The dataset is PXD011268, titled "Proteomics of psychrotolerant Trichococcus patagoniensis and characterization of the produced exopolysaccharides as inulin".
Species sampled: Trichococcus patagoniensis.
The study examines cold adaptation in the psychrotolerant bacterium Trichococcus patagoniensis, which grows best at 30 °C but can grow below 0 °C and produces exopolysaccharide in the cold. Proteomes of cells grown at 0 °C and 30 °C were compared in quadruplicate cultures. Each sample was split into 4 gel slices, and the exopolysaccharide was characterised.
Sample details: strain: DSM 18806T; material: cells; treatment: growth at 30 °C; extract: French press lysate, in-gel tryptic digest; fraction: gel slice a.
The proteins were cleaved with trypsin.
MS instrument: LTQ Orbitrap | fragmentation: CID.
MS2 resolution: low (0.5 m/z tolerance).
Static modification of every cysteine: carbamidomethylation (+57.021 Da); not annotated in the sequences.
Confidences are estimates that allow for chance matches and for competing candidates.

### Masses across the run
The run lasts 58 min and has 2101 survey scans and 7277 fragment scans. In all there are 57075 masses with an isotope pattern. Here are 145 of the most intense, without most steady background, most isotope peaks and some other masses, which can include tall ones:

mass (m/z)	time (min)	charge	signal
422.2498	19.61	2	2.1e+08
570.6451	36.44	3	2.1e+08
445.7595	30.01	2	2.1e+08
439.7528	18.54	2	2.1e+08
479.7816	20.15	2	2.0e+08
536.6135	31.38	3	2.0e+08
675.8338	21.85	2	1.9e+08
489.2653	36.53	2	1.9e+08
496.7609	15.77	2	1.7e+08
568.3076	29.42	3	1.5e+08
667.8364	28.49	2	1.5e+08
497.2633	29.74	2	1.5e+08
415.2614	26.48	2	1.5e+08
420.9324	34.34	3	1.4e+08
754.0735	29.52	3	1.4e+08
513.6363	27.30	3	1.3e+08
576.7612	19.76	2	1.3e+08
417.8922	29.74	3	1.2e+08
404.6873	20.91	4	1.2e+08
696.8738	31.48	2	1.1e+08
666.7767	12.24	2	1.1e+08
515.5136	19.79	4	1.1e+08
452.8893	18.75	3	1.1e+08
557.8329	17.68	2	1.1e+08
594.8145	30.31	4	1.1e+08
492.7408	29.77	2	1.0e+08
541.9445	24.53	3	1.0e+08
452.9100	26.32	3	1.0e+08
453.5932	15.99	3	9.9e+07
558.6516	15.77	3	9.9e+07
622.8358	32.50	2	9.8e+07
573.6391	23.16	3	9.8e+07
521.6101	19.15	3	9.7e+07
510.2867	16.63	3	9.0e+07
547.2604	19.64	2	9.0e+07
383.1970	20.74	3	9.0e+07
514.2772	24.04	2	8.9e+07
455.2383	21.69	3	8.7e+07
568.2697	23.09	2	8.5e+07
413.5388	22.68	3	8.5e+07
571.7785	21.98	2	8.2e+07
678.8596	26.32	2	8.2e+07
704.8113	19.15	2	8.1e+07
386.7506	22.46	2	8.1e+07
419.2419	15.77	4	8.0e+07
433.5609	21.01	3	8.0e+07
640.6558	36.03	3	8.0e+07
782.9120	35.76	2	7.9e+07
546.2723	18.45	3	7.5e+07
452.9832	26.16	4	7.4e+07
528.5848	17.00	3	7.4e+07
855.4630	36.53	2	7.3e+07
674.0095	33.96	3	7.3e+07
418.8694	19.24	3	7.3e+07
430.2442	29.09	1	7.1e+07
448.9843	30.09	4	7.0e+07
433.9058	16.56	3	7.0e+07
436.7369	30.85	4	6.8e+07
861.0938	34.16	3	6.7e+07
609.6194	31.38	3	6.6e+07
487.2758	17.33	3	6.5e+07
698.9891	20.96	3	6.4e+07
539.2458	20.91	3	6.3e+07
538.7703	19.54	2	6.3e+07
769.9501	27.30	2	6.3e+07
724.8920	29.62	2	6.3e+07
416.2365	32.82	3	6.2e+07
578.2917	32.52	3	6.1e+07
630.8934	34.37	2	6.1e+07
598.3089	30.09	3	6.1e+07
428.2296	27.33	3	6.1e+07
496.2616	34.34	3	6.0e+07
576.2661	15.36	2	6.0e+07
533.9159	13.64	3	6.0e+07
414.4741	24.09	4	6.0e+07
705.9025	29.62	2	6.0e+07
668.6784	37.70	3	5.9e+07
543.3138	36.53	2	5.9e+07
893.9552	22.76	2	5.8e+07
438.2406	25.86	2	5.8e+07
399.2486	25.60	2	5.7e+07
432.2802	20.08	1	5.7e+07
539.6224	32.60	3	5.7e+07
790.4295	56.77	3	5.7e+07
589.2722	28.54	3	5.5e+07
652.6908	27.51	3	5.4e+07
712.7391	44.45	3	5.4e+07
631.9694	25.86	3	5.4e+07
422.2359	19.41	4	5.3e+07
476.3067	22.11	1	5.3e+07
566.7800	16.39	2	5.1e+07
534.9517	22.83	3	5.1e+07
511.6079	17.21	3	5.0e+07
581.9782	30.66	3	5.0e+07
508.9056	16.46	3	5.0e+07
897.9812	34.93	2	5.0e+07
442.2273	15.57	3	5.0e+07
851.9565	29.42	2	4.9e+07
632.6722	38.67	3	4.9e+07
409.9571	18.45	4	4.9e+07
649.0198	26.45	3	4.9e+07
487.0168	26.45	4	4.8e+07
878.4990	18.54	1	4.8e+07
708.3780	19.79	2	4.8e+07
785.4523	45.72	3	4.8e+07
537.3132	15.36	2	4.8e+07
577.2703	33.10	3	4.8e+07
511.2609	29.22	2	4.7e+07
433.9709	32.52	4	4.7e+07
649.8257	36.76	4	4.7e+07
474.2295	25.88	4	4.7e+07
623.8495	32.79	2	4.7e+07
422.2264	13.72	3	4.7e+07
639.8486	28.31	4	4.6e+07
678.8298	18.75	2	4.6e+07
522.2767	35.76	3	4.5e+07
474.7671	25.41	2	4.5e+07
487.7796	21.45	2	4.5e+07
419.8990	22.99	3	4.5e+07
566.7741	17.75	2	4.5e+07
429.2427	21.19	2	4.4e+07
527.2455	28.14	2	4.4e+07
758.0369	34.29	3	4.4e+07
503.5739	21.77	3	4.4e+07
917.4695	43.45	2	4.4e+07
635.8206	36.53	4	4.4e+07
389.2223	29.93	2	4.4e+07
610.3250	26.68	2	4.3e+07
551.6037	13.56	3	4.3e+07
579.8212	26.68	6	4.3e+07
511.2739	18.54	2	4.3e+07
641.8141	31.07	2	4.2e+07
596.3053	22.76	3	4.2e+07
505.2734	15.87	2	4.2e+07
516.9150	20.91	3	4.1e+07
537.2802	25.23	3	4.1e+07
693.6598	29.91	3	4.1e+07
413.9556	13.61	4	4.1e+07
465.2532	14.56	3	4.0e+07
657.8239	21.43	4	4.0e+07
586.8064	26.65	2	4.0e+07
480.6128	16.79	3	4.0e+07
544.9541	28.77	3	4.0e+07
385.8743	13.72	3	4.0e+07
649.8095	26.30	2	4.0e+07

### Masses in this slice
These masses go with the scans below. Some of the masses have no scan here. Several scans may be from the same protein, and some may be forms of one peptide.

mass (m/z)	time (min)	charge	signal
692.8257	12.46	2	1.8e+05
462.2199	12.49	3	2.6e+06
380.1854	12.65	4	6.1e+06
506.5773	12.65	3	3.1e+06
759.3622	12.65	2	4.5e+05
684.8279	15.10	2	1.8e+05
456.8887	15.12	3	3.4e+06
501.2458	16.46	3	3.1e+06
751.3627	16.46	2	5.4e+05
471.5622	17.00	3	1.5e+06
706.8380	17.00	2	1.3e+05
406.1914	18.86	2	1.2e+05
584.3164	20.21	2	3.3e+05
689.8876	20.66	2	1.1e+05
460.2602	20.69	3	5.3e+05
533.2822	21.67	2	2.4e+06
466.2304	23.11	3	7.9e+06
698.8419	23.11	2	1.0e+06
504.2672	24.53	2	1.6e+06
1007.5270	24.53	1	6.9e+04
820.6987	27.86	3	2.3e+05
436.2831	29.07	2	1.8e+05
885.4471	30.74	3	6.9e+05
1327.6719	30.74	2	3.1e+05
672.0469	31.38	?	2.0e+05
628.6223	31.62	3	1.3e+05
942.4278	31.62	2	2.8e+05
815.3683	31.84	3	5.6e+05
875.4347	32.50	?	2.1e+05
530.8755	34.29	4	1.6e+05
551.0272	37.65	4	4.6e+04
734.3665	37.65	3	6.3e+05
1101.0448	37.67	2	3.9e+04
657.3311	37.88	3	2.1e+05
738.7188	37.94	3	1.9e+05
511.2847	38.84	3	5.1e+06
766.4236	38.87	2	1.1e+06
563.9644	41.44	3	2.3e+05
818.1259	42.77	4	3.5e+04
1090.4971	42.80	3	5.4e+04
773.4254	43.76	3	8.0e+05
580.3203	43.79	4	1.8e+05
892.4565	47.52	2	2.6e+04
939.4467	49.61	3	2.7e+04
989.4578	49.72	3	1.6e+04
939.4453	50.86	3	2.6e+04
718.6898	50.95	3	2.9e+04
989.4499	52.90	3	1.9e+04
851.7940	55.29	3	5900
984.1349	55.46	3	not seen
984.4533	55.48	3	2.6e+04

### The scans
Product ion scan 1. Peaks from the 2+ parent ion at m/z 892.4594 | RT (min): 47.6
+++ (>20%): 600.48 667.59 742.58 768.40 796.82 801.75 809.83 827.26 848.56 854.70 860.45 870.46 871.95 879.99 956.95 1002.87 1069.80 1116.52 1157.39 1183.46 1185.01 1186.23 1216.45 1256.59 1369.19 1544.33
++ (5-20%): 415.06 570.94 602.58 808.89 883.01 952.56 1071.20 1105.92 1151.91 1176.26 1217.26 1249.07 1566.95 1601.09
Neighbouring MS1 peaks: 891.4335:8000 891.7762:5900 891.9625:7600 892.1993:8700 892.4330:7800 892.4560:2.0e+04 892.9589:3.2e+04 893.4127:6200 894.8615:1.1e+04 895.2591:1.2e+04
Proposed sequence: NWNLADLPM[Oxidation]LPENLK (firm)
Source protein: DNA topoisomerase 3 (topB, A0A2T5ICN5)
Peak annotations: y(7) = 860.45; y(11) = 1256.59; y(5) = 600.48; b(7) = 827.26; y(13)(2+) = 742.58; b(3) = 415.06

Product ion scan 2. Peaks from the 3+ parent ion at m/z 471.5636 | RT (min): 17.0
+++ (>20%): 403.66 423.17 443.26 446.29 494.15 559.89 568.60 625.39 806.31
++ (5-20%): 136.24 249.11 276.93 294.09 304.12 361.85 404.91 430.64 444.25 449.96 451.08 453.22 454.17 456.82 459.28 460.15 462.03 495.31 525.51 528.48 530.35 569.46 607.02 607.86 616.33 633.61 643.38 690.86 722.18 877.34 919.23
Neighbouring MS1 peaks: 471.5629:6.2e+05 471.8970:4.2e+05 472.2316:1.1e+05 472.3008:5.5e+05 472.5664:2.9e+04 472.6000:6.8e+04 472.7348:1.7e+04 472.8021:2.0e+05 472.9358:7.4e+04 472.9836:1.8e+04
Proposed sequence: YIREEDLAEM[Oxidation]K (firm)
Source protein: V-type ATP synthase alpha chain (atpA, A0A2T5IRF4)
Peak annotations: y(9)(2+) = 568.60; y(4) = 494.15; b(6) = 806.31; y(9)-H2O(2+) or b(9)(2+) = 559.89; b(6)(2+) = 403.66; y(3) = 423.17; y(10)(2+) = 625.39; y(5) = 607.02; a(2) = 249.11; b(2) = 276.93; y(2) = 294.09; y(5)(2+) = 304.12; y(6) = 722.18; y(5)+i = 607.86; b(7) = 919.23; y(3)-H2O or a(3) = 404.91; b(7)-H2O(2+) = 451.08; y(10)-H2O(2+) = 616.33; b(7)(2+) = 460.15; b(10)(2+) = 633.61; y(6)(2+) = 361.85; y(4)+i = 495.31

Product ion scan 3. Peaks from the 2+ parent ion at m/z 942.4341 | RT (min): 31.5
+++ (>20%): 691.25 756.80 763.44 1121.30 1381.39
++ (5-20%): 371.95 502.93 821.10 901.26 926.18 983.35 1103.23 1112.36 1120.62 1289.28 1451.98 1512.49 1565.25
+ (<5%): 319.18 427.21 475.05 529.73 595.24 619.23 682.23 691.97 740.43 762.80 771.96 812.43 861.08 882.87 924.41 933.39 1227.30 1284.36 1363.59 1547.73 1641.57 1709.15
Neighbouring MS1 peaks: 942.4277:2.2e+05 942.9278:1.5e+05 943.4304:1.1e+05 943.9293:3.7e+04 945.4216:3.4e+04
Proposed sequence: LEEMPGDEGYPAYLGSR (firm)
Source protein: V-type ATP synthase alpha chain (atpA, A0A2T5IRF4)
Peak annotations: y(13) = 1381.39; y(13)(2+) = 691.25; y(7) = 763.44; b(10) = 1121.30; y(14)(2+) = 756.80; b(14) = 1565.25; b(8) = 901.26; y(15)(2+) = 821.10; y(9) = 983.35; b(10)-H2O = 1103.23; y(10) = 1112.36; b(4) = 502.93; b(3) = 371.95; y(8) = 926.18; b(12) = 1289.28; y(14) = 1512.49; y(11) = 1227.30; b(7) = 771.96; y(12) = 1284.36; y(5) = 595.24; a(4) = 475.05; y(15) = 1641.57; y(3) = 319.18; prec-H2O(2+) = 933.39; y(13)-H2O = 1363.59; y(13)-H2O(2+) = 682.23

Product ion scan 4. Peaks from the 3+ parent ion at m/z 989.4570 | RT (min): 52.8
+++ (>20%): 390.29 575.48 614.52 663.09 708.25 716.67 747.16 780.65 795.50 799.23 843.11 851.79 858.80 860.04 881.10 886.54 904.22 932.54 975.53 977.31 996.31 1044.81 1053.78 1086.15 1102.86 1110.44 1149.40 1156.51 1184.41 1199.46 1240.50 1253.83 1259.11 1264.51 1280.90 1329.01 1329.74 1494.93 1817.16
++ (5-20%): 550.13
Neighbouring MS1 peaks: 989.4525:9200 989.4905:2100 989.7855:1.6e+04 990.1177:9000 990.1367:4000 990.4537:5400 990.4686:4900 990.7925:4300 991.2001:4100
Proposed sequence: GNEMTDVLNEFPELIDPNTGESLM[Oxidation]ER (good)
Source protein: V-type ATP synthase alpha chain (atpA, A0A2T5IRF4)
Peak annotations: y(10) = 1149.40; y(18)(2+) = 1053.78; y(16)(2+) = 932.54; y(11) = 1264.51; y(19)(2+) = 1110.44; y(15)(2+) = 858.80; b(15)(2+) = 851.79; y(10)(2+) = 575.48; b(7) = 747.16; b(14)(2+) = 795.50; b(15)-H2O(2+) or b(8)-NH3 = 843.11

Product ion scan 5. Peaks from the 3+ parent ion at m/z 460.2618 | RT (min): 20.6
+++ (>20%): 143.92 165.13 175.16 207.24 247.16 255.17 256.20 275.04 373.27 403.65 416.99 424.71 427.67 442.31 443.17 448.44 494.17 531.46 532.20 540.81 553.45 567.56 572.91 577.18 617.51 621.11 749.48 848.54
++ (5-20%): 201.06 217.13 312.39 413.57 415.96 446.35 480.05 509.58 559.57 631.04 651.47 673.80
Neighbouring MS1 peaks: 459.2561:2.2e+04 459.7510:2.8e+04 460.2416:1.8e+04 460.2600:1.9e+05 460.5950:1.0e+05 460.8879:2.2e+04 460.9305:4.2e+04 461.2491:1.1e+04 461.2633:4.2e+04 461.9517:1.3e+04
Proposed sequence: SFDRDKVTAIVK (good)
Source protein: DNA topoisomerase 3 (topB, A0A2T5ICN5)
Peak annotations: b(7)(2+) = 424.71; y(10)(2+) = 572.91; b(10)(2+) = 567.56; y(5) = 531.46; a(2) = 207.24; b(6) = 749.48; b(7) = 848.54; b(7)-H2O(2+) = 415.96; b(2)-H2O = 217.13

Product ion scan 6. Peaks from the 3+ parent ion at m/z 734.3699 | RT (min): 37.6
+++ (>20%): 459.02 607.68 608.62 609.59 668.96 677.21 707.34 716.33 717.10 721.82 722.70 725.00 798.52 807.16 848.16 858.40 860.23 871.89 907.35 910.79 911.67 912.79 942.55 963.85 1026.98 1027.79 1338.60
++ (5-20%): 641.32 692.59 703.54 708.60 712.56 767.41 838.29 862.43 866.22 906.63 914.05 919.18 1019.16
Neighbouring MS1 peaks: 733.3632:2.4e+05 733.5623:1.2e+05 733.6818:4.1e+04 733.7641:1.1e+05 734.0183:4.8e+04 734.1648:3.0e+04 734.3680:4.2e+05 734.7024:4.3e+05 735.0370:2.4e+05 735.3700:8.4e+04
Proposed sequence: KQNQDDEPVNNALFEALQK (good)
Source protein: DNA topoisomerase 3 (topB, A0A2T5ICN5)
Peak annotations: b(12)(2+) = 677.21; b(15)(2+) = 871.89; b(7) = 858.40; b(17)(2+) = 963.85; b(18)(2+) = 1027.79; b(16)(2+) = 907.35; b(13)-H2O(2+) = 725.00; b(14)(2+) = 807.16; b(14)-H2O(2+) = 798.52; b(18)-H2O(2+) = 1019.16

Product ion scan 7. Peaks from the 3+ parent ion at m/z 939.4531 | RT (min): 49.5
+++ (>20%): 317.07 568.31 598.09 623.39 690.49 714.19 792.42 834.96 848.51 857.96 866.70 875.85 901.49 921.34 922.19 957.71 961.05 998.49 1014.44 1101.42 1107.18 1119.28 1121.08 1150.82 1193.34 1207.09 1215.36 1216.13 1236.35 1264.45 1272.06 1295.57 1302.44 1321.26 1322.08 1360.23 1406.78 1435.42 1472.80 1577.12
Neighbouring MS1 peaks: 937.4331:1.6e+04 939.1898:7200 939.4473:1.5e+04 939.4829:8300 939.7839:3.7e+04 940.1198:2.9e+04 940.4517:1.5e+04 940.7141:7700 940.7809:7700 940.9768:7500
Proposed sequence: WSEMVQHAM[Oxidation]NLLQEESELEEIVR (tentative); else WSEM[Oxidation]VQHAMNLLQEESELEEIVR (tentative)
Too few site-determining ions to place the modification firmly.
Source protein: V-type ATP synthase alpha chain (atpA, A0A2T5IRF4)
Peak annotations (top candidate): b(20)(2+) = 1215.36; b(19)(2+) = 1150.82; y(21)(3+) or b(14)-H2O(2+) = 848.51; b(21)(2+) or y(21)(2+) = 1272.06; b(5)(2+) = 317.07

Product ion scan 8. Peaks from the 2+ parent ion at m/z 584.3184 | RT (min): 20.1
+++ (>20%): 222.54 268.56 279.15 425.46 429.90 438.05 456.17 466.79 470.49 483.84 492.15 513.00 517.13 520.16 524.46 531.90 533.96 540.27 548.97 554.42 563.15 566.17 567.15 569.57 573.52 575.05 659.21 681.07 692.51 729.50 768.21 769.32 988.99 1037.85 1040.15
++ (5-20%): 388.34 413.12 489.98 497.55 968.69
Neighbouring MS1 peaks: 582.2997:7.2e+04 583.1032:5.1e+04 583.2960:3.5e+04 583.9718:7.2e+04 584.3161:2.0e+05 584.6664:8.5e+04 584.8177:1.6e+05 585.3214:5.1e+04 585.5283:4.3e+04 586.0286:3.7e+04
Proposed sequence: no reliable match

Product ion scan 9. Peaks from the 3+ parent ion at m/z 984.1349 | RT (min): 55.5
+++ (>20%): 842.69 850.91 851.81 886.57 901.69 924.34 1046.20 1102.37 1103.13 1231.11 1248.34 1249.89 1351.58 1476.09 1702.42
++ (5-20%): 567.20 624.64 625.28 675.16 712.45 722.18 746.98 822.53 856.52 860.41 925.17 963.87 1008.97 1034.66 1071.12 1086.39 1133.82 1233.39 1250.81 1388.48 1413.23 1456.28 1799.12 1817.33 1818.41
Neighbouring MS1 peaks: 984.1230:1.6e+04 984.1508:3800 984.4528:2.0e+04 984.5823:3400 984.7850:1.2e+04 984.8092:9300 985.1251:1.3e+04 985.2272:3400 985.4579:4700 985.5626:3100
Relative to scan 4, this peptide measures about 15.97 Da lighter. The peaks in common include scan 4's b(7). Moved by the same mass, divided by the ion's charge: scan 4's y(10)(2+) to 567.20, y(11) to 1248.34, y(15)(2+) to 850.91, y(16)(2+) to 924.34, y(18)(2+) to 1046.20.
Proposed sequence: GNEMTDVLNEFPELIDPNTGESLMER (tentative)
Source protein: V-type ATP synthase alpha chain (atpA, A0A2T5IRF4), if the peptide is right
Peak annotations: y(11) = 1248.34; y(15)(2+) = 850.91; y(19)(2+) = 1102.37; b(15) = 1702.42; y(16)(2+) = 924.34; y(18)(2+) = 1046.20; y(10)(2+) = 567.20; b(8) = 860.41; b(11)-NH3 = 1233.39; b(7) = 746.98; b(10)-NH3 = 1086.39; b(25)(2+) = 1388.48; y(11)(2+) = 624.64

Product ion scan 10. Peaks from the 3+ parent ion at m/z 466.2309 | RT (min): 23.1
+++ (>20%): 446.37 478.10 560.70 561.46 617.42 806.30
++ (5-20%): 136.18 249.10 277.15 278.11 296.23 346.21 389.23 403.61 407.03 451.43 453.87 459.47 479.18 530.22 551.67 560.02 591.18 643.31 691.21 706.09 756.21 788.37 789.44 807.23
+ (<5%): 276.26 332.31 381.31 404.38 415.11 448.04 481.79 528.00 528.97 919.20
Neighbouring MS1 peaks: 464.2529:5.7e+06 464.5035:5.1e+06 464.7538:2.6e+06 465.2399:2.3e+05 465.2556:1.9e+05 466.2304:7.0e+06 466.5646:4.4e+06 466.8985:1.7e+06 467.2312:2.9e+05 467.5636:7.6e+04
Relative to scan 2, this peptide measures about 16.00 Da lighter. Recurring here: scan 2's b(2), b(6), b(6)(2+) and b(7). Moved by the same mass, divided by the ion's charge: scan 2's y(2) to 278.11, y(3) to 407.03, y(4) to 478.10, y(5) to 591.18, y(5)(2+) to 296.23.
Proposed sequence: YIREEDLAEMK (firm)
Source protein: V-type ATP synthase alpha chain (atpA, A0A2T5IRF4)
Peak annotations: y(4) = 478.10; b(6) = 806.30; y(10)(2+) = 617.42; b(6)(2+) = 403.61; a(2) = 249.10; y(2) = 278.11; y(3) = 407.03; y(5) = 591.18; b(9)(2+) = 560.02; y(6) = 706.09; b(2) = 277.15; y(4)+i = 479.18; b(5)(2+) = 346.21; b(6)+i = 807.23; b(5) = 691.21; y(5)(2+) = 296.23; b(7) = 919.20; b(3)-H2O = 415.11

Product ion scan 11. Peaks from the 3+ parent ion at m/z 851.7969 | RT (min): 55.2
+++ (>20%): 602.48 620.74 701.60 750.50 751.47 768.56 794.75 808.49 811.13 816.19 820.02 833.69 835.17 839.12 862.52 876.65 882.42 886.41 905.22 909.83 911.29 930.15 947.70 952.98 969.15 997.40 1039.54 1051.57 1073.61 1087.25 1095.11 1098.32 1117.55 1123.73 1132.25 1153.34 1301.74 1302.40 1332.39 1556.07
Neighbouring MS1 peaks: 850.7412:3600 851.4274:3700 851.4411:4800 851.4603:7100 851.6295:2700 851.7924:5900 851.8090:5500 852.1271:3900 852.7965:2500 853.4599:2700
Proposed sequence: unidentified

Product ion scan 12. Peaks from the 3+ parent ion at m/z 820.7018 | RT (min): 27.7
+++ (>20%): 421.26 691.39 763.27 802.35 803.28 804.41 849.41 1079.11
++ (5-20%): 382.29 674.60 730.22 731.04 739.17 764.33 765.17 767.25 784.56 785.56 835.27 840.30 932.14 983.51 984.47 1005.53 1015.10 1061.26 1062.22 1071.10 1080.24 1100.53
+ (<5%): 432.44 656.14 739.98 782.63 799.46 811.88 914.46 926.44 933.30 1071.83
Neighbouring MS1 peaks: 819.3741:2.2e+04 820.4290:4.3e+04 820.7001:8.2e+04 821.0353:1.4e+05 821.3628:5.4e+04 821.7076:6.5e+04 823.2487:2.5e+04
Against scan 3, this peptide measures about 576.23 Da heavier. Recurring here: scan 3's y(7), y(8), y(9) and y(13)(2+). Moved by the same mass: scan 3's b(4) to 1079.11 (b(9) here).
Proposed sequence: EMSGRLEEM[Oxidation]PGDEGYPAYLGSR (good)
Source protein: V-type ATP synthase alpha chain (atpA, A0A2T5IRF4)
Peak annotations: b(7) = 803.28; b(15)(2+) = 849.41; y(7) = 763.27; y(13)(2+) = 691.39; b(7)+i = 804.41; b(9) = 1079.11; b(9)-H2O = 1061.26; b(15)-H2O(2+) = 840.30; y(9) = 983.51; b(13)(2+) = 739.17; y(7)(2+) = 382.29; b(12)(2+) = 674.60; y(7)+i = 764.33; b(18)(2+) = 1015.10; b(8) = 932.14; b(9)-H2O+i = 1062.22; b(9)+i = 1080.24; b(13)-H2O(2+) = 730.22; y(9)+i = 984.47; b(6)-H2O = 656.14; y(8) = 926.44

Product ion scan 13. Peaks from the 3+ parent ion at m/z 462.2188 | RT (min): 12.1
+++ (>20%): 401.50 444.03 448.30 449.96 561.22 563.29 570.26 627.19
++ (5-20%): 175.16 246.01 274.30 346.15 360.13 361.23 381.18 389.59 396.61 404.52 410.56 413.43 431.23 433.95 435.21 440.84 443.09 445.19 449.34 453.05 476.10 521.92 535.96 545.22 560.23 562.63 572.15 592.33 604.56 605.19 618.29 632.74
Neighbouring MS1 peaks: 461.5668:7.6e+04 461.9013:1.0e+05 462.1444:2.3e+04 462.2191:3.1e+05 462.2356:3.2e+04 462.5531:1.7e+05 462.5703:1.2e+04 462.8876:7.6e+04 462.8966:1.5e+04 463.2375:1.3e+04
Proposed sequence: MNPHTPM[Oxidation]VTGQR (firm)
Source protein: V-type ATP synthase alpha chain (atpA, A0A2T5IRF4)
Peak annotations: y(10)(2+) = 570.26; y(11)(2+) = 627.19; y(8)(2+) = 453.05; y(4)-H2O = 443.09; b(2) = 246.01; y(3) = 360.13; y(9)(2+) = 521.92; y(1) = 175.16; y(5) = 560.23; y(11)-H2O(2+) = 618.29

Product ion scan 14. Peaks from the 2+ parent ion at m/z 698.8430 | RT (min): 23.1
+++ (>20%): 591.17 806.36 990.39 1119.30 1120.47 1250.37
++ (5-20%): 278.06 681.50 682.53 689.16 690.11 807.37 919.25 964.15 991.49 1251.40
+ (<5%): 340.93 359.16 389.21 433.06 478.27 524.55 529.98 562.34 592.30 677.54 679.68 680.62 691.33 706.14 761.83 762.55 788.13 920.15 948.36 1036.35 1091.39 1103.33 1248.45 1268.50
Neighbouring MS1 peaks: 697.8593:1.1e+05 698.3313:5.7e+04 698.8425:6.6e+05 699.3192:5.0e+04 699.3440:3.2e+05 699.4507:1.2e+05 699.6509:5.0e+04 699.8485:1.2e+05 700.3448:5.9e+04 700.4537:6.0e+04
The same neutral mass as scan 10, at another charge and at about the same time. Recurring here: that scan's b(6), b(7), y(2), y(4), y(5) and y(6).
Proposed sequence: YIREEDLAEMK (firm)
Source protein: V-type ATP synthase alpha chain (atpA, A0A2T5IRF4)
Peak annotations: b(9) = 1119.30; b(6) = 806.36; y(5) = 591.17; b(10) = 1250.37; b(8) = 990.39; y(6)-NH3 = 689.16; b(7) = 919.25; b(6)+i = 807.37; y(2) = 278.06; b(10)+i = 1251.40; y(8) = 964.15; b(8)+i = 991.49; y(3)-H2O = 389.21; b(7)+i = 920.15; y(5)+i = 592.30; a(9) = 1091.39; y(6) = 706.14; y(4) = 478.27; y(9)-NH3 = 1103.33; b(4) = 562.34; b(6)-H2O = 788.13; b(3) = 433.06

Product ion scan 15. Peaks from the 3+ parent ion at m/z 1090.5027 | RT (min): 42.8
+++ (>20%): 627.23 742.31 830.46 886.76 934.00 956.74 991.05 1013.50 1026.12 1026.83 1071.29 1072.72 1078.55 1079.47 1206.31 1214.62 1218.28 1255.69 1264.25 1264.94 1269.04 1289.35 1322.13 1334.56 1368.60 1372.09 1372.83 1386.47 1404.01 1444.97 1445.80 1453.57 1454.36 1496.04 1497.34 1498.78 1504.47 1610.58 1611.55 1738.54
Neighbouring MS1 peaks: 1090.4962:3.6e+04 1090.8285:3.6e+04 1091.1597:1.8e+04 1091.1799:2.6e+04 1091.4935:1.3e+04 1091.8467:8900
Proposed sequence: MTMAVAESLREDYLQQNAFDDVDTYTSR (firm)
Source protein: V-type ATP synthase alpha chain (atpA, A0A2T5IRF4)
Peak annotations: b(22)(2+) = 1264.25; b(25)(2+) = 1454.36; y(9) = 1071.29; b(23)(2+) = 1322.13; b(17)(2+) = 991.05; b(14) = 1610.58; b(24)(2+) = 1372.83; y(23)(2+) = 1368.60; y(10) = 1218.28; y(25)(2+) = 1453.57; y(11) = 1289.35; b(26)(2+) = 1504.47; b(18)(2+) = 1026.83; y(15)(2+) = 886.76; y(6) = 742.31; b(15) = 1738.54; y(14)(2+) = 830.46; b(16)(2+) = 934.00; b(12) = 1334.56; y(5) = 627.23; b(25)-NH3(2+) = 1445.80; b(21)-H2O(2+) or b(21)-NH3(2+) = 1206.31; b(26)-NH3(2+) or b(26)-H2O(2+) = 1496.04; b(14)+i = 1611.55; y(12)-NH3 = 1386.47; y(21)(2+) = 1269.04; b(13) = 1497.34

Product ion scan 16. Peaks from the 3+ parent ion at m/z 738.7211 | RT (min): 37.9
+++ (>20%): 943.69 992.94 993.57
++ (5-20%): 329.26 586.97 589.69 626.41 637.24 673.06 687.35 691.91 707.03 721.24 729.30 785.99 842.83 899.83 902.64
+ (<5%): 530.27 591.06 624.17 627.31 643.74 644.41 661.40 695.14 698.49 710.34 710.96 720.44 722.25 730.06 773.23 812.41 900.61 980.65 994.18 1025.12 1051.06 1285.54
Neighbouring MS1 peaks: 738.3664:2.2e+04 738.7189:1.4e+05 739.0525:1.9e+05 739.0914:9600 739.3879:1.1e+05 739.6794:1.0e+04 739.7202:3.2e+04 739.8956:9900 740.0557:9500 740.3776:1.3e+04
Proposed sequence: NDVSDIIIATDAGREGELVAR (firm)
Source protein: DNA topoisomerase 3 (topB, A0A2T5ICN5)
Peak annotations: y(18)(2+) = 943.69; y(19)(2+) = 992.94; b(14)(2+) = 721.24; y(15)(2+) or b(15)(2+) = 785.99; y(16)(2+) = 842.83; b(3) = 329.26; y(12)(2+) = 637.24; y(17)(2+) = 899.83; y(13)(2+) = 673.06; y(7) = 773.23; b(13) = 1285.54

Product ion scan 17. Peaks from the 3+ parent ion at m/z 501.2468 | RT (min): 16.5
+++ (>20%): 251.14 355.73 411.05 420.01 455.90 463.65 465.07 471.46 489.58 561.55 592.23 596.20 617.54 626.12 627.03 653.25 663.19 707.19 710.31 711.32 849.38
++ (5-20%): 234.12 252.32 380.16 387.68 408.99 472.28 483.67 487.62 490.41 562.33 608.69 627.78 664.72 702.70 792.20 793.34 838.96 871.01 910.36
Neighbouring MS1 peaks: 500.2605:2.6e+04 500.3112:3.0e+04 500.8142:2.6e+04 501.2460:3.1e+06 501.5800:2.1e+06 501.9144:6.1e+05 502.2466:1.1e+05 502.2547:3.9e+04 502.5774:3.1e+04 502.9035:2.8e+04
Proposed sequence: LHEIVAEGGMTHHA (firm)
Source protein: V-type ATP synthase alpha chain (atpA, A0A2T5IRF4)
Peak annotations: y(13)(3+) = 463.65; y(12)(2+) = 626.12; y(7)(2+) = 355.73; y(7) = 710.31; y(4) = 465.07; b(2) = 251.14; b(8) = 849.38; y(7)+i = 711.32; b(13)(2+) = 707.19; b(6) = 663.19; y(9)(2+) = 455.90; b(5) = 592.23; y(6) = 653.25; y(5) = 596.20; b(7) = 792.20; b(7)-H2O(2+) = 387.68; y(9) = 910.36; b(3) = 380.16

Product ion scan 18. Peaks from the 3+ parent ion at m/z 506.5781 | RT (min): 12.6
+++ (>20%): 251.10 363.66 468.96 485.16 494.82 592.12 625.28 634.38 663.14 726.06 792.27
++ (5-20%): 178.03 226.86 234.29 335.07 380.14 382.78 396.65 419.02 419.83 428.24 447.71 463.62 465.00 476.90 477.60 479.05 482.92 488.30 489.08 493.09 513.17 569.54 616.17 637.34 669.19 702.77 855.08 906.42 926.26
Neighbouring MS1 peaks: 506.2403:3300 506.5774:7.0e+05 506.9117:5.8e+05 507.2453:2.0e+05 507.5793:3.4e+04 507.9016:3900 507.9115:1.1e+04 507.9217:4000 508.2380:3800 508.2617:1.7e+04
Compared with scan 17, the neutral mass is about 15.99 Da heavier. Recurring here: that scan's b(5), b(6), b(7) and y(4). Shifted by that mass, divided by the ion's charge: scan 17's y(6) to 669.19, y(7) to 726.06, y(7)(2+) to 363.66, y(9) to 926.26, y(9)(2+) to 463.62.
Proposed sequence: LHEIVAEGGM[Oxidation]THHA (firm)
Source protein: V-type ATP synthase alpha chain (atpA, A0A2T5IRF4)
Peak annotations: y(12)(2+) = 634.38; y(13)(3+) = 468.96; y(7)(2+) = 363.66; y(7) = 726.06; b(6) = 663.14; b(7) = 792.27; b(5) = 592.12; y(12)-H2O(2+) = 625.28; y(8)(2+) = 428.24; y(8)-H2O(2+) = 419.02; y(8) = 855.08; y(13)(2+) = 702.77; y(9)(2+) = 463.62; y(6) = 669.19; y(6)(2+) = 335.07; y(4) = 465.00; y(11)(2+) = 569.54; b(3) or y(11)(3+) = 380.14; y(10)(2+) = 513.17; b(13)(3+) = 476.90; y(9) = 926.26; b(4) = 493.09; b(7)(2+) = 396.65; b(9) = 906.42; y(2) = 226.86; b(12)-H2O(2+) = 637.34

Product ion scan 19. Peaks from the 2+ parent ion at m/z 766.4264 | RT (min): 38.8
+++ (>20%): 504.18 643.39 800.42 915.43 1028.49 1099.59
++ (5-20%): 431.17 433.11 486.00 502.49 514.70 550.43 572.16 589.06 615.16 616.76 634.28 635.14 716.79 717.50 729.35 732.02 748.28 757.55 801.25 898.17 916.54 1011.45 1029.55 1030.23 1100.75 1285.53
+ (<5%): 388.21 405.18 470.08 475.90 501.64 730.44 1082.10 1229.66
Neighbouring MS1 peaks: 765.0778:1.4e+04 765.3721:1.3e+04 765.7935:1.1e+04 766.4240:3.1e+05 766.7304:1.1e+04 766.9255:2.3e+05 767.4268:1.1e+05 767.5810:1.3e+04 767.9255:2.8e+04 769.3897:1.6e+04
Proposed sequence: VFWALDANLAQKR (firm)
Source protein: V-type ATP synthase alpha chain (atpA, A0A2T5IRF4)
Peak annotations: y(11)(2+) = 643.39; y(8) = 915.43; y(9) = 1028.49; y(7) = 800.42; b(4) = 504.18; y(10) = 1099.59; y(10)(2+) = 550.43; y(12)(2+) = 716.79; y(6) = 729.35; y(8)+i = 916.54; y(11) = 1285.53; y(10)+i = 1100.75; b(3) = 433.11; y(9)+i = 1029.55; y(9)(2+) = 514.70; y(3) = 431.17; y(7)+i = 801.25; prec-H2O(2+) = 757.55; y(9)-NH3 = 1011.45; y(11)-H2O(2+) = 634.28; y(5) = 615.16; b(11) = 1229.66; a(3) = 405.18; y(6)+i = 730.44

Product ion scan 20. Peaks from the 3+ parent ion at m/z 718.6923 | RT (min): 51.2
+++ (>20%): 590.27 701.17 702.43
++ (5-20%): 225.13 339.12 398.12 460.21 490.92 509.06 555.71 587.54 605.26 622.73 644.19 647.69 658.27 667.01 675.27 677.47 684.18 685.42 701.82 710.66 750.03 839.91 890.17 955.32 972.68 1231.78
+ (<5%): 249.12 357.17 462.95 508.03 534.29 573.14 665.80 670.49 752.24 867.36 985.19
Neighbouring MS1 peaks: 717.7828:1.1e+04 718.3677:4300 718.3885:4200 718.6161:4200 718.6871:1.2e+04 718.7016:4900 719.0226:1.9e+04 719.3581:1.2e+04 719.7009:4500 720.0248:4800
Proposed sequence: NKQLAM[Oxidation]LDMILDFETEAR (good); else NKQLAMLDM[Oxidation]ILDFETEAR (speculative)
Too few site-determining ions to place the modification firmly.
Source protein: V-type ATP synthase alpha chain (atpA, A0A2T5IRF4)
Peak annotations (top candidate): b(6) = 702.43; b(6)-H2O = 684.18; b(14)(2+) = 839.91; b(12)(2+) = 701.82; b(16)(2+) = 955.32; y(8)(2+) = 490.92; y(5) = 605.26; b(2)-H2O = 225.13; y(11)(2+) = 670.49; y(6) = 752.24; y(7) = 867.36; y(3)-H2O = 357.17

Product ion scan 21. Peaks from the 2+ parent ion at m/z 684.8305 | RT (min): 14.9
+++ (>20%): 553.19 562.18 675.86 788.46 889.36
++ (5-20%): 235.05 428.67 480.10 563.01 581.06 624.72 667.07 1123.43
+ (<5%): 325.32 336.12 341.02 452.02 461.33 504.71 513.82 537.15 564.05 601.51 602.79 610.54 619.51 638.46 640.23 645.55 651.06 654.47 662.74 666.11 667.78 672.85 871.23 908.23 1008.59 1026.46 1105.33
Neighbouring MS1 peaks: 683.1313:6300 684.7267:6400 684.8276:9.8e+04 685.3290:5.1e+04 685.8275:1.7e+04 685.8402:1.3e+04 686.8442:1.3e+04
Proposed sequence: MNPHTPMVTGQR (firm)
Source protein: V-type ATP synthase alpha chain (atpA, A0A2T5IRF4)
Peak annotations: prec-H2O(2+) = 675.86; a(5) or y(10)-H2O(2+) = 553.19; y(10)(2+) = 562.18; y(7) = 788.46; y(8) = 889.36; b(5) = 581.06; b(4) = 480.10; y(10) = 1123.43; y(8)-H2O = 871.23; y(9) = 1026.46; a(4) = 452.02; b(8) = 908.23; y(9)-H2O(2+) = 504.71; y(9)-H2O = 1008.59; y(9)(2+) = 513.82; y(4) = 461.33

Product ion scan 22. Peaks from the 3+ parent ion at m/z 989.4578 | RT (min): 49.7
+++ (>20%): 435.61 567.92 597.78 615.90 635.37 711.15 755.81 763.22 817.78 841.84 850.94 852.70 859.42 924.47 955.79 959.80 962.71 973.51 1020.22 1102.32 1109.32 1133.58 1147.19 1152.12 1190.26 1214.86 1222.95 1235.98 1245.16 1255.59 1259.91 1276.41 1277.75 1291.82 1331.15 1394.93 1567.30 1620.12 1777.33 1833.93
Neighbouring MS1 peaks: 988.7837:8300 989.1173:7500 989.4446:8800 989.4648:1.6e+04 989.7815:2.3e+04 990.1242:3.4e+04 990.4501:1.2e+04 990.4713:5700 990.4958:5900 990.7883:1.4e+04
Proposed sequence: GNEM[Oxidation]TDVLNEFPELIDPNTGESLMER (good)
Source protein: V-type ATP synthase alpha chain (atpA, A0A2T5IRF4)
Peak annotations: y(16)(2+) = 924.47; y(10) = 1133.58; b(8)-NH3 or b(15)(2+) = 859.42; b(20)(2+) = 1102.32; y(5) = 635.37; y(15)(2+) or b(15)-H2O(2+) = 850.94; y(20)(2+) = 1152.12; y(22)(2+) = 1259.91; b(16) = 1833.93; b(7) = 763.22

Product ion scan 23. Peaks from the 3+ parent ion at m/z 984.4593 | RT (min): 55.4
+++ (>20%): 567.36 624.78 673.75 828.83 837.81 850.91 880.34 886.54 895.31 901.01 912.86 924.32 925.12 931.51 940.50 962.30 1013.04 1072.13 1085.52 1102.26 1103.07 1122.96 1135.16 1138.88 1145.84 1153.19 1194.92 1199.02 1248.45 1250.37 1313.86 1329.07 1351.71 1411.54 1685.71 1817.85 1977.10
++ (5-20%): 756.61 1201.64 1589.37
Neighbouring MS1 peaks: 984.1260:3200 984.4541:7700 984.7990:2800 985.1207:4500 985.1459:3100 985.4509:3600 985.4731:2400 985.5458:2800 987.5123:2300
Proposed sequence: GNEMTDVLNEFPELIDPNTGESLMER isolated at M+1 (good)
Source protein: V-type ATP synthase alpha chain (atpA, A0A2T5IRF4)
Peak annotations: y(15)(2+) = 850.91; y(11) = 1248.45; y(16)(2+) = 924.32; y(19)(2+) = 1102.26; b(11) = 1250.37; b(16) = 1817.85; b(15)-NH3 = 1685.71; y(10)(2+) = 567.36; y(11)(2+) = 624.78; b(14) = 1589.37

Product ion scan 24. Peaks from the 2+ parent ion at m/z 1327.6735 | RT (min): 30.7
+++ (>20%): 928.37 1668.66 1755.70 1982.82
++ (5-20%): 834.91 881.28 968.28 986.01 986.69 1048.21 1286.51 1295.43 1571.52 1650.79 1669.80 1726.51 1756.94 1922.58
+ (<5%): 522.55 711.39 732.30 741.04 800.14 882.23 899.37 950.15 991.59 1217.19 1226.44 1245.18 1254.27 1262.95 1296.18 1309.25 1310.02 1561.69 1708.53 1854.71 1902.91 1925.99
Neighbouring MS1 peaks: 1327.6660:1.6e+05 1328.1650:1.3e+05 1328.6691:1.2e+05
Proposed sequence: EGSITAIGAVSPPGGDTSEPVTQNTLR (good)
Source protein: V-type ATP synthase alpha chain (atpA, A0A2T5IRF4)
Peak annotations: y(16) = 1668.66; y(17) = 1755.70; y(20) = 1982.82; y(8) = 928.37; b(11)-H2O = 968.28; y(16)+i = 1669.80; b(10)-H2O = 881.28; b(19) = 1726.51; y(15) = 1571.52; y(16)-H2O = 1650.79; y(16)(2+) = 834.91; b(21) = 1922.58; b(10) = 899.37; y(19) = 1925.99; y(18) = 1854.71; y(26)(2+) = 1262.95; b(8)-H2O = 711.39; b(10)-H2O+i = 882.23; b(9) = 800.14; y(6) = 732.30; b(19)-H2O = 1708.53

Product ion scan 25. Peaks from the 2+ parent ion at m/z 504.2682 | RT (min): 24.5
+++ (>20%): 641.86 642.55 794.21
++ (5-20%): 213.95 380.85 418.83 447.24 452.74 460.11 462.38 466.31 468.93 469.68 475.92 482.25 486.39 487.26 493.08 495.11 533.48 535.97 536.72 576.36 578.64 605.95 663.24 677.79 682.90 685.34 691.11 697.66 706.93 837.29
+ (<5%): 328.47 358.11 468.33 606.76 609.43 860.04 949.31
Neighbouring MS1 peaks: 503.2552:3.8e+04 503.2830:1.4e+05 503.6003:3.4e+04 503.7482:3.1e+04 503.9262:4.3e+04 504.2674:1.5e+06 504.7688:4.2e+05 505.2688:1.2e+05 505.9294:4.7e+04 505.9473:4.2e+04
Proposed sequence: NVSFGTGGLR (firm)
Source protein: phosphoglucomutase (alpha-D-glucose-1,6-bisphosphate-dependent) (C8U37_10249, A0A2T5IQ57)
Peak annotations: y(8) = 794.21; b(5)-H2O = 487.26; b(7) = 663.24; b(2) = 213.95; y(9)(2+) = 447.24; b(6) = 605.95; prec-H2O(2+) = 495.11

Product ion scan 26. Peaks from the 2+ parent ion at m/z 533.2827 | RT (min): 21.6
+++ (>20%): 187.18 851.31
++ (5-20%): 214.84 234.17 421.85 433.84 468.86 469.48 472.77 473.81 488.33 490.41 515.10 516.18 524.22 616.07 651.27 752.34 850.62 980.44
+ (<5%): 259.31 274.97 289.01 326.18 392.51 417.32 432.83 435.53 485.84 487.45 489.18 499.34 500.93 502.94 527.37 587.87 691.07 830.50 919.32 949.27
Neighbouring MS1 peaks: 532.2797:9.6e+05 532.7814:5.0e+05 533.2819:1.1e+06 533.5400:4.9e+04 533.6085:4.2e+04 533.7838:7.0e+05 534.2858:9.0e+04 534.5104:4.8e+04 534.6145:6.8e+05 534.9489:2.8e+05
Proposed sequence: TIVTNDFGAK (firm)
Source protein: phosphoglucomutase (alpha-D-glucose-1,6-bisphosphate-dependent) (C8U37_10249, A0A2T5IQ57)
Peak annotations: y(8) = 851.31; a(2) = 187.18; y(7) = 752.34; b(2) = 214.84; prec-H2O(2+) = 524.22; y(9)-H2O(2+) = 473.81; y(6) = 651.27; y(3) = 274.97; b(9) = 919.32; y(6)(2+) = 326.18

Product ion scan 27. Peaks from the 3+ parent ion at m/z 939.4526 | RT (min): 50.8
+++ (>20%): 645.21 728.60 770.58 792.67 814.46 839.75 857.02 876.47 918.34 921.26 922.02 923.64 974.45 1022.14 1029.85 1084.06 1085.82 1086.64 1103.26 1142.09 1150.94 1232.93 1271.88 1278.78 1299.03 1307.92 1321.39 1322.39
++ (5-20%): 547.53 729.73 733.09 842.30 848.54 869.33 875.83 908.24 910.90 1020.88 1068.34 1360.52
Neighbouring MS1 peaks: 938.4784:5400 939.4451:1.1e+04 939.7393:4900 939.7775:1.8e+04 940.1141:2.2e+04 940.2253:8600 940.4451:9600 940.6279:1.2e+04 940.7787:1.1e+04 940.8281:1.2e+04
Proposed sequence: WSEMVQHAM[Oxidation]NLLQEESELEEIVR (fair); else WSEM[Oxidation]VQHAMNLLQEESELEEIVR (speculative)
Too few site-determining ions to place the modification firmly.
Source protein: V-type ATP synthase alpha chain (atpA, A0A2T5IRF4)
Peak annotations (top candidate): b(22)(2+) = 1321.39; b(17)(2+) = 1029.85; b(18)(2+) = 1086.64; b(15)(2+) = 922.02; b(19)(2+) = 1150.94; y(8) = 974.45; y(5) = 645.21; y(19)(2+) = 1142.09; y(9) = 1103.26; b(13)(2+) = 792.67; y(21)(2+) or b(21)(2+) = 1271.88; y(11) = 1360.52; b(17)-H2O(2+) = 1020.88; y(7)-H2O = 869.33; b(14)-H2O(2+) or y(21)(3+) = 848.54

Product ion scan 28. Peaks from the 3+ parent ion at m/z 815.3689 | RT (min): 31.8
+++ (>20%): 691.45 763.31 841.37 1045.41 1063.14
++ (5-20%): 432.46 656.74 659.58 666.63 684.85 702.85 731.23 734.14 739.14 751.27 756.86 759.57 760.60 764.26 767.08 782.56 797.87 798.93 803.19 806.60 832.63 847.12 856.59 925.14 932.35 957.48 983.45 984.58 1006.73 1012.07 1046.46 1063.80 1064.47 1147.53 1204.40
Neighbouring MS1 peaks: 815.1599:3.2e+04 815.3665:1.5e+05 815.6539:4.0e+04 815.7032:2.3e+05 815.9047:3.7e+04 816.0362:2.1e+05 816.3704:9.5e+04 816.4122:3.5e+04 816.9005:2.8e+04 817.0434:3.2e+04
Relative to scan 12, the neutral mass is about 16.00 Da lighter. Shared peaks include that scan's b(7), b(8), y(7), y(9) and y(13)(2+). Moved by the same mass, divided by the ion's charge: scan 12's b(13)(2+) to 731.23, b(15)(2+) to 841.37, b(18)(2+) to 1006.73.
Proposed sequence: EMSGRLEEMPGDEGYPAYLGSR (good)
Source protein: V-type ATP synthase alpha chain (atpA, A0A2T5IRF4)
Peak annotations: b(15)(2+) = 841.37; y(7) = 763.31; y(13)(2+) = 691.45; b(9)-H2O = 1045.41; y(9) = 983.45; b(13)(2+) = 731.23; y(7)+i = 764.26; y(14)(2+) = 756.86; b(19)(2+) = 1063.80; b(14)(2+) = 759.57; b(8) = 932.35; y(9)+i = 984.58; b(18)(2+) = 1006.73; y(4) = 432.46; b(7) = 803.19

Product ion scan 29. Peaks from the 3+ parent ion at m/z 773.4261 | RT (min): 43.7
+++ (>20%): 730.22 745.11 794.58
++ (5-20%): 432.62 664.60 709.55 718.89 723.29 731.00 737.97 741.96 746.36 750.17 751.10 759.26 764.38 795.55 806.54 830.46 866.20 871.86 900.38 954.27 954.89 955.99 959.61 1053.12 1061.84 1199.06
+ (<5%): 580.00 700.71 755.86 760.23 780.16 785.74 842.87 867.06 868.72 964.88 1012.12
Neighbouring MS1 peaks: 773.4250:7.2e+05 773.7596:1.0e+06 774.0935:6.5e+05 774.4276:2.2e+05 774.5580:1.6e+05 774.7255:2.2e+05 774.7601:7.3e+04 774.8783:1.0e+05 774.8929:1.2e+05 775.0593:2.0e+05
Proposed sequence: VIDTFFPITKGGAAAVPGPFGAGK (good)
Source protein: V-type ATP synthase alpha chain (atpA, A0A2T5IRF4)
Peak annotations: y(8) = 730.22; b(16)(2+) = 794.58; b(15)(2+) = 745.11; b(14)(2+) = 709.55; y(21)(3+) = 664.60; y(19)(2+) or b(18)(2+) = 871.86; y(11)-NH3 = 954.27; b(6) = 723.29; y(10) = 900.38

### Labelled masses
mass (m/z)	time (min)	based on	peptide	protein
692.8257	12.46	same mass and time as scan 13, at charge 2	MNPHTPM[Oxidation]VTGQR	atpA
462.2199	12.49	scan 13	MNPHTPM[Oxidation]VTGQR	atpA
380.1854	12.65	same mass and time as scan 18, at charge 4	LHEIVAEGGM[Oxidation]THHA	atpA
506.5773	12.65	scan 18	LHEIVAEGGM[Oxidation]THHA	atpA
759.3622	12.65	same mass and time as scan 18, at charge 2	LHEIVAEGGM[Oxidation]THHA	atpA
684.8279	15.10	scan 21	MNPHTPMVTGQR	atpA
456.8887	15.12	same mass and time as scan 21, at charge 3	MNPHTPMVTGQR	atpA
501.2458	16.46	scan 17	LHEIVAEGGMTHHA	atpA
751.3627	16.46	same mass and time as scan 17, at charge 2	LHEIVAEGGMTHHA	atpA
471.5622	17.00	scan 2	YIREEDLAEM[Oxidation]K	atpA
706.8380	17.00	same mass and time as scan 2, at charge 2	YIREEDLAEM[Oxidation]K	atpA
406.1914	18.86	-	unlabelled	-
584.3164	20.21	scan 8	unlabelled	-
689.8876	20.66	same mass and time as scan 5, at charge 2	SFDRDKVTAIVK	topB
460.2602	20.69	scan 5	SFDRDKVTAIVK	topB
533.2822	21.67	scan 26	TIVTNDFGAK	phosphoglucomutase (alpha-D-glucose-1,6-bisphosphate-dependent) (A0A2T5IQ57)
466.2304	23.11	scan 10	YIREEDLAEMK	atpA
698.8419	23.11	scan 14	YIREEDLAEMK	atpA
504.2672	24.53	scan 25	NVSFGTGGLR	phosphoglucomutase (alpha-D-glucose-1,6-bisphosphate-dependent) (A0A2T5IQ57)
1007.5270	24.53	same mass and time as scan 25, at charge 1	NVSFGTGGLR	phosphoglucomutase (alpha-D-glucose-1,6-bisphosphate-dependent) (A0A2T5IQ57)
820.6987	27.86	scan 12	EMSGRLEEM[Oxidation]PGDEGYPAYLGSR	atpA
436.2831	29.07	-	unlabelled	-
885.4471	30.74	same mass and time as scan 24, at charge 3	EGSITAIGAVSPPGGDTSEPVTQNTLR	atpA
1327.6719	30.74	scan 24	EGSITAIGAVSPPGGDTSEPVTQNTLR	atpA
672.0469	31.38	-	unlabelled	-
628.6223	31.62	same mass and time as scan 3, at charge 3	LEEMPGDEGYPAYLGSR	atpA
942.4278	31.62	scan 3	LEEMPGDEGYPAYLGSR	atpA
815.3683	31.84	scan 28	EMSGRLEEMPGDEGYPAYLGSR	atpA
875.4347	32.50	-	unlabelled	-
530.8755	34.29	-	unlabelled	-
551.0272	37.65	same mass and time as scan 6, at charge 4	KQNQDDEPVNNALFEALQK	topB
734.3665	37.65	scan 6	KQNQDDEPVNNALFEALQK	topB
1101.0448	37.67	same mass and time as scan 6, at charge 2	KQNQDDEPVNNALFEALQK	topB
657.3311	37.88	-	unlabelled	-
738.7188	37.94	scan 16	NDVSDIIIATDAGREGELVAR	topB
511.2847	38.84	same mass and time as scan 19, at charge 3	VFWALDANLAQKR	atpA
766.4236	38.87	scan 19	VFWALDANLAQKR	atpA
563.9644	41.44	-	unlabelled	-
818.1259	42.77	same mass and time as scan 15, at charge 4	MTMAVAESLREDYLQQNAFDDVDTYTSR	atpA
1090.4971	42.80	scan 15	MTMAVAESLREDYLQQNAFDDVDTYTSR	atpA
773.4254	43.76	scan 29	VIDTFFPITKGGAAAVPGPFGAGK	atpA
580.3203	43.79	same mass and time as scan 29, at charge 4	VIDTFFPITKGGAAAVPGPFGAGK	atpA
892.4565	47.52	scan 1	NWNLADLPM[Oxidation]LPENLK	topB
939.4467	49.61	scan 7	WSEMVQHAM[Oxidation]NLLQEESELEEIVR (site uncertain)	atpA
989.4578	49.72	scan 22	GNEM[Oxidation]TDVLNEFPELIDPNTGESLMER	atpA
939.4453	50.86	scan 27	WSEMVQHAM[Oxidation]NLLQEESELEEIVR (site uncertain)	atpA
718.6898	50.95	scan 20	NKQLAM[Oxidation]LDMILDFETEAR (site uncertain)	atpA
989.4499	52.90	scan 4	GNEMTDVLNEFPELIDPNTGESLM[Oxidation]ER	atpA
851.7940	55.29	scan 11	unlabelled	-
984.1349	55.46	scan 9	GNEMTDVLNEFPELIDPNTGESLMER (uncertain)	atpA, if the peptide is right
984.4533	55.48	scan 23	GNEMTDVLNEFPELIDPNTGESLMER isolated at M+1	atpA

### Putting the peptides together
- Scans 1, 5, 6 and 16: 4 peptides of DNA topoisomerase 3 (topB, A0A2T5ICN5). These scans cover residues 60-74, 95-115, 239-250 and 708-726 of its 731 residues.
- Scans 2, 3, 4, 7, 10, 12, 13, 14, 15, 17, 18, 19, 20, 21, 22, 23, 24, 27, 28 and 29: 12 peptides of V-type ATP synthase alpha chain (atpA, A0A2T5IRF4). These scans cover residues 203-238, 263-288, 340-361, 381-407, 411-423, 453-475, 488-533, 561-571 and 581-594 of its 594 residues. Scan 9 may belong here too.
- Scans 25 and 26: 2 peptides of phosphoglucomutase (alpha-D-glucose-1,6-bisphosphate-dependent) (C8U37_10249, A0A2T5IQ57). These scans cover residues 36-45 and 331-340 of its 541 residues.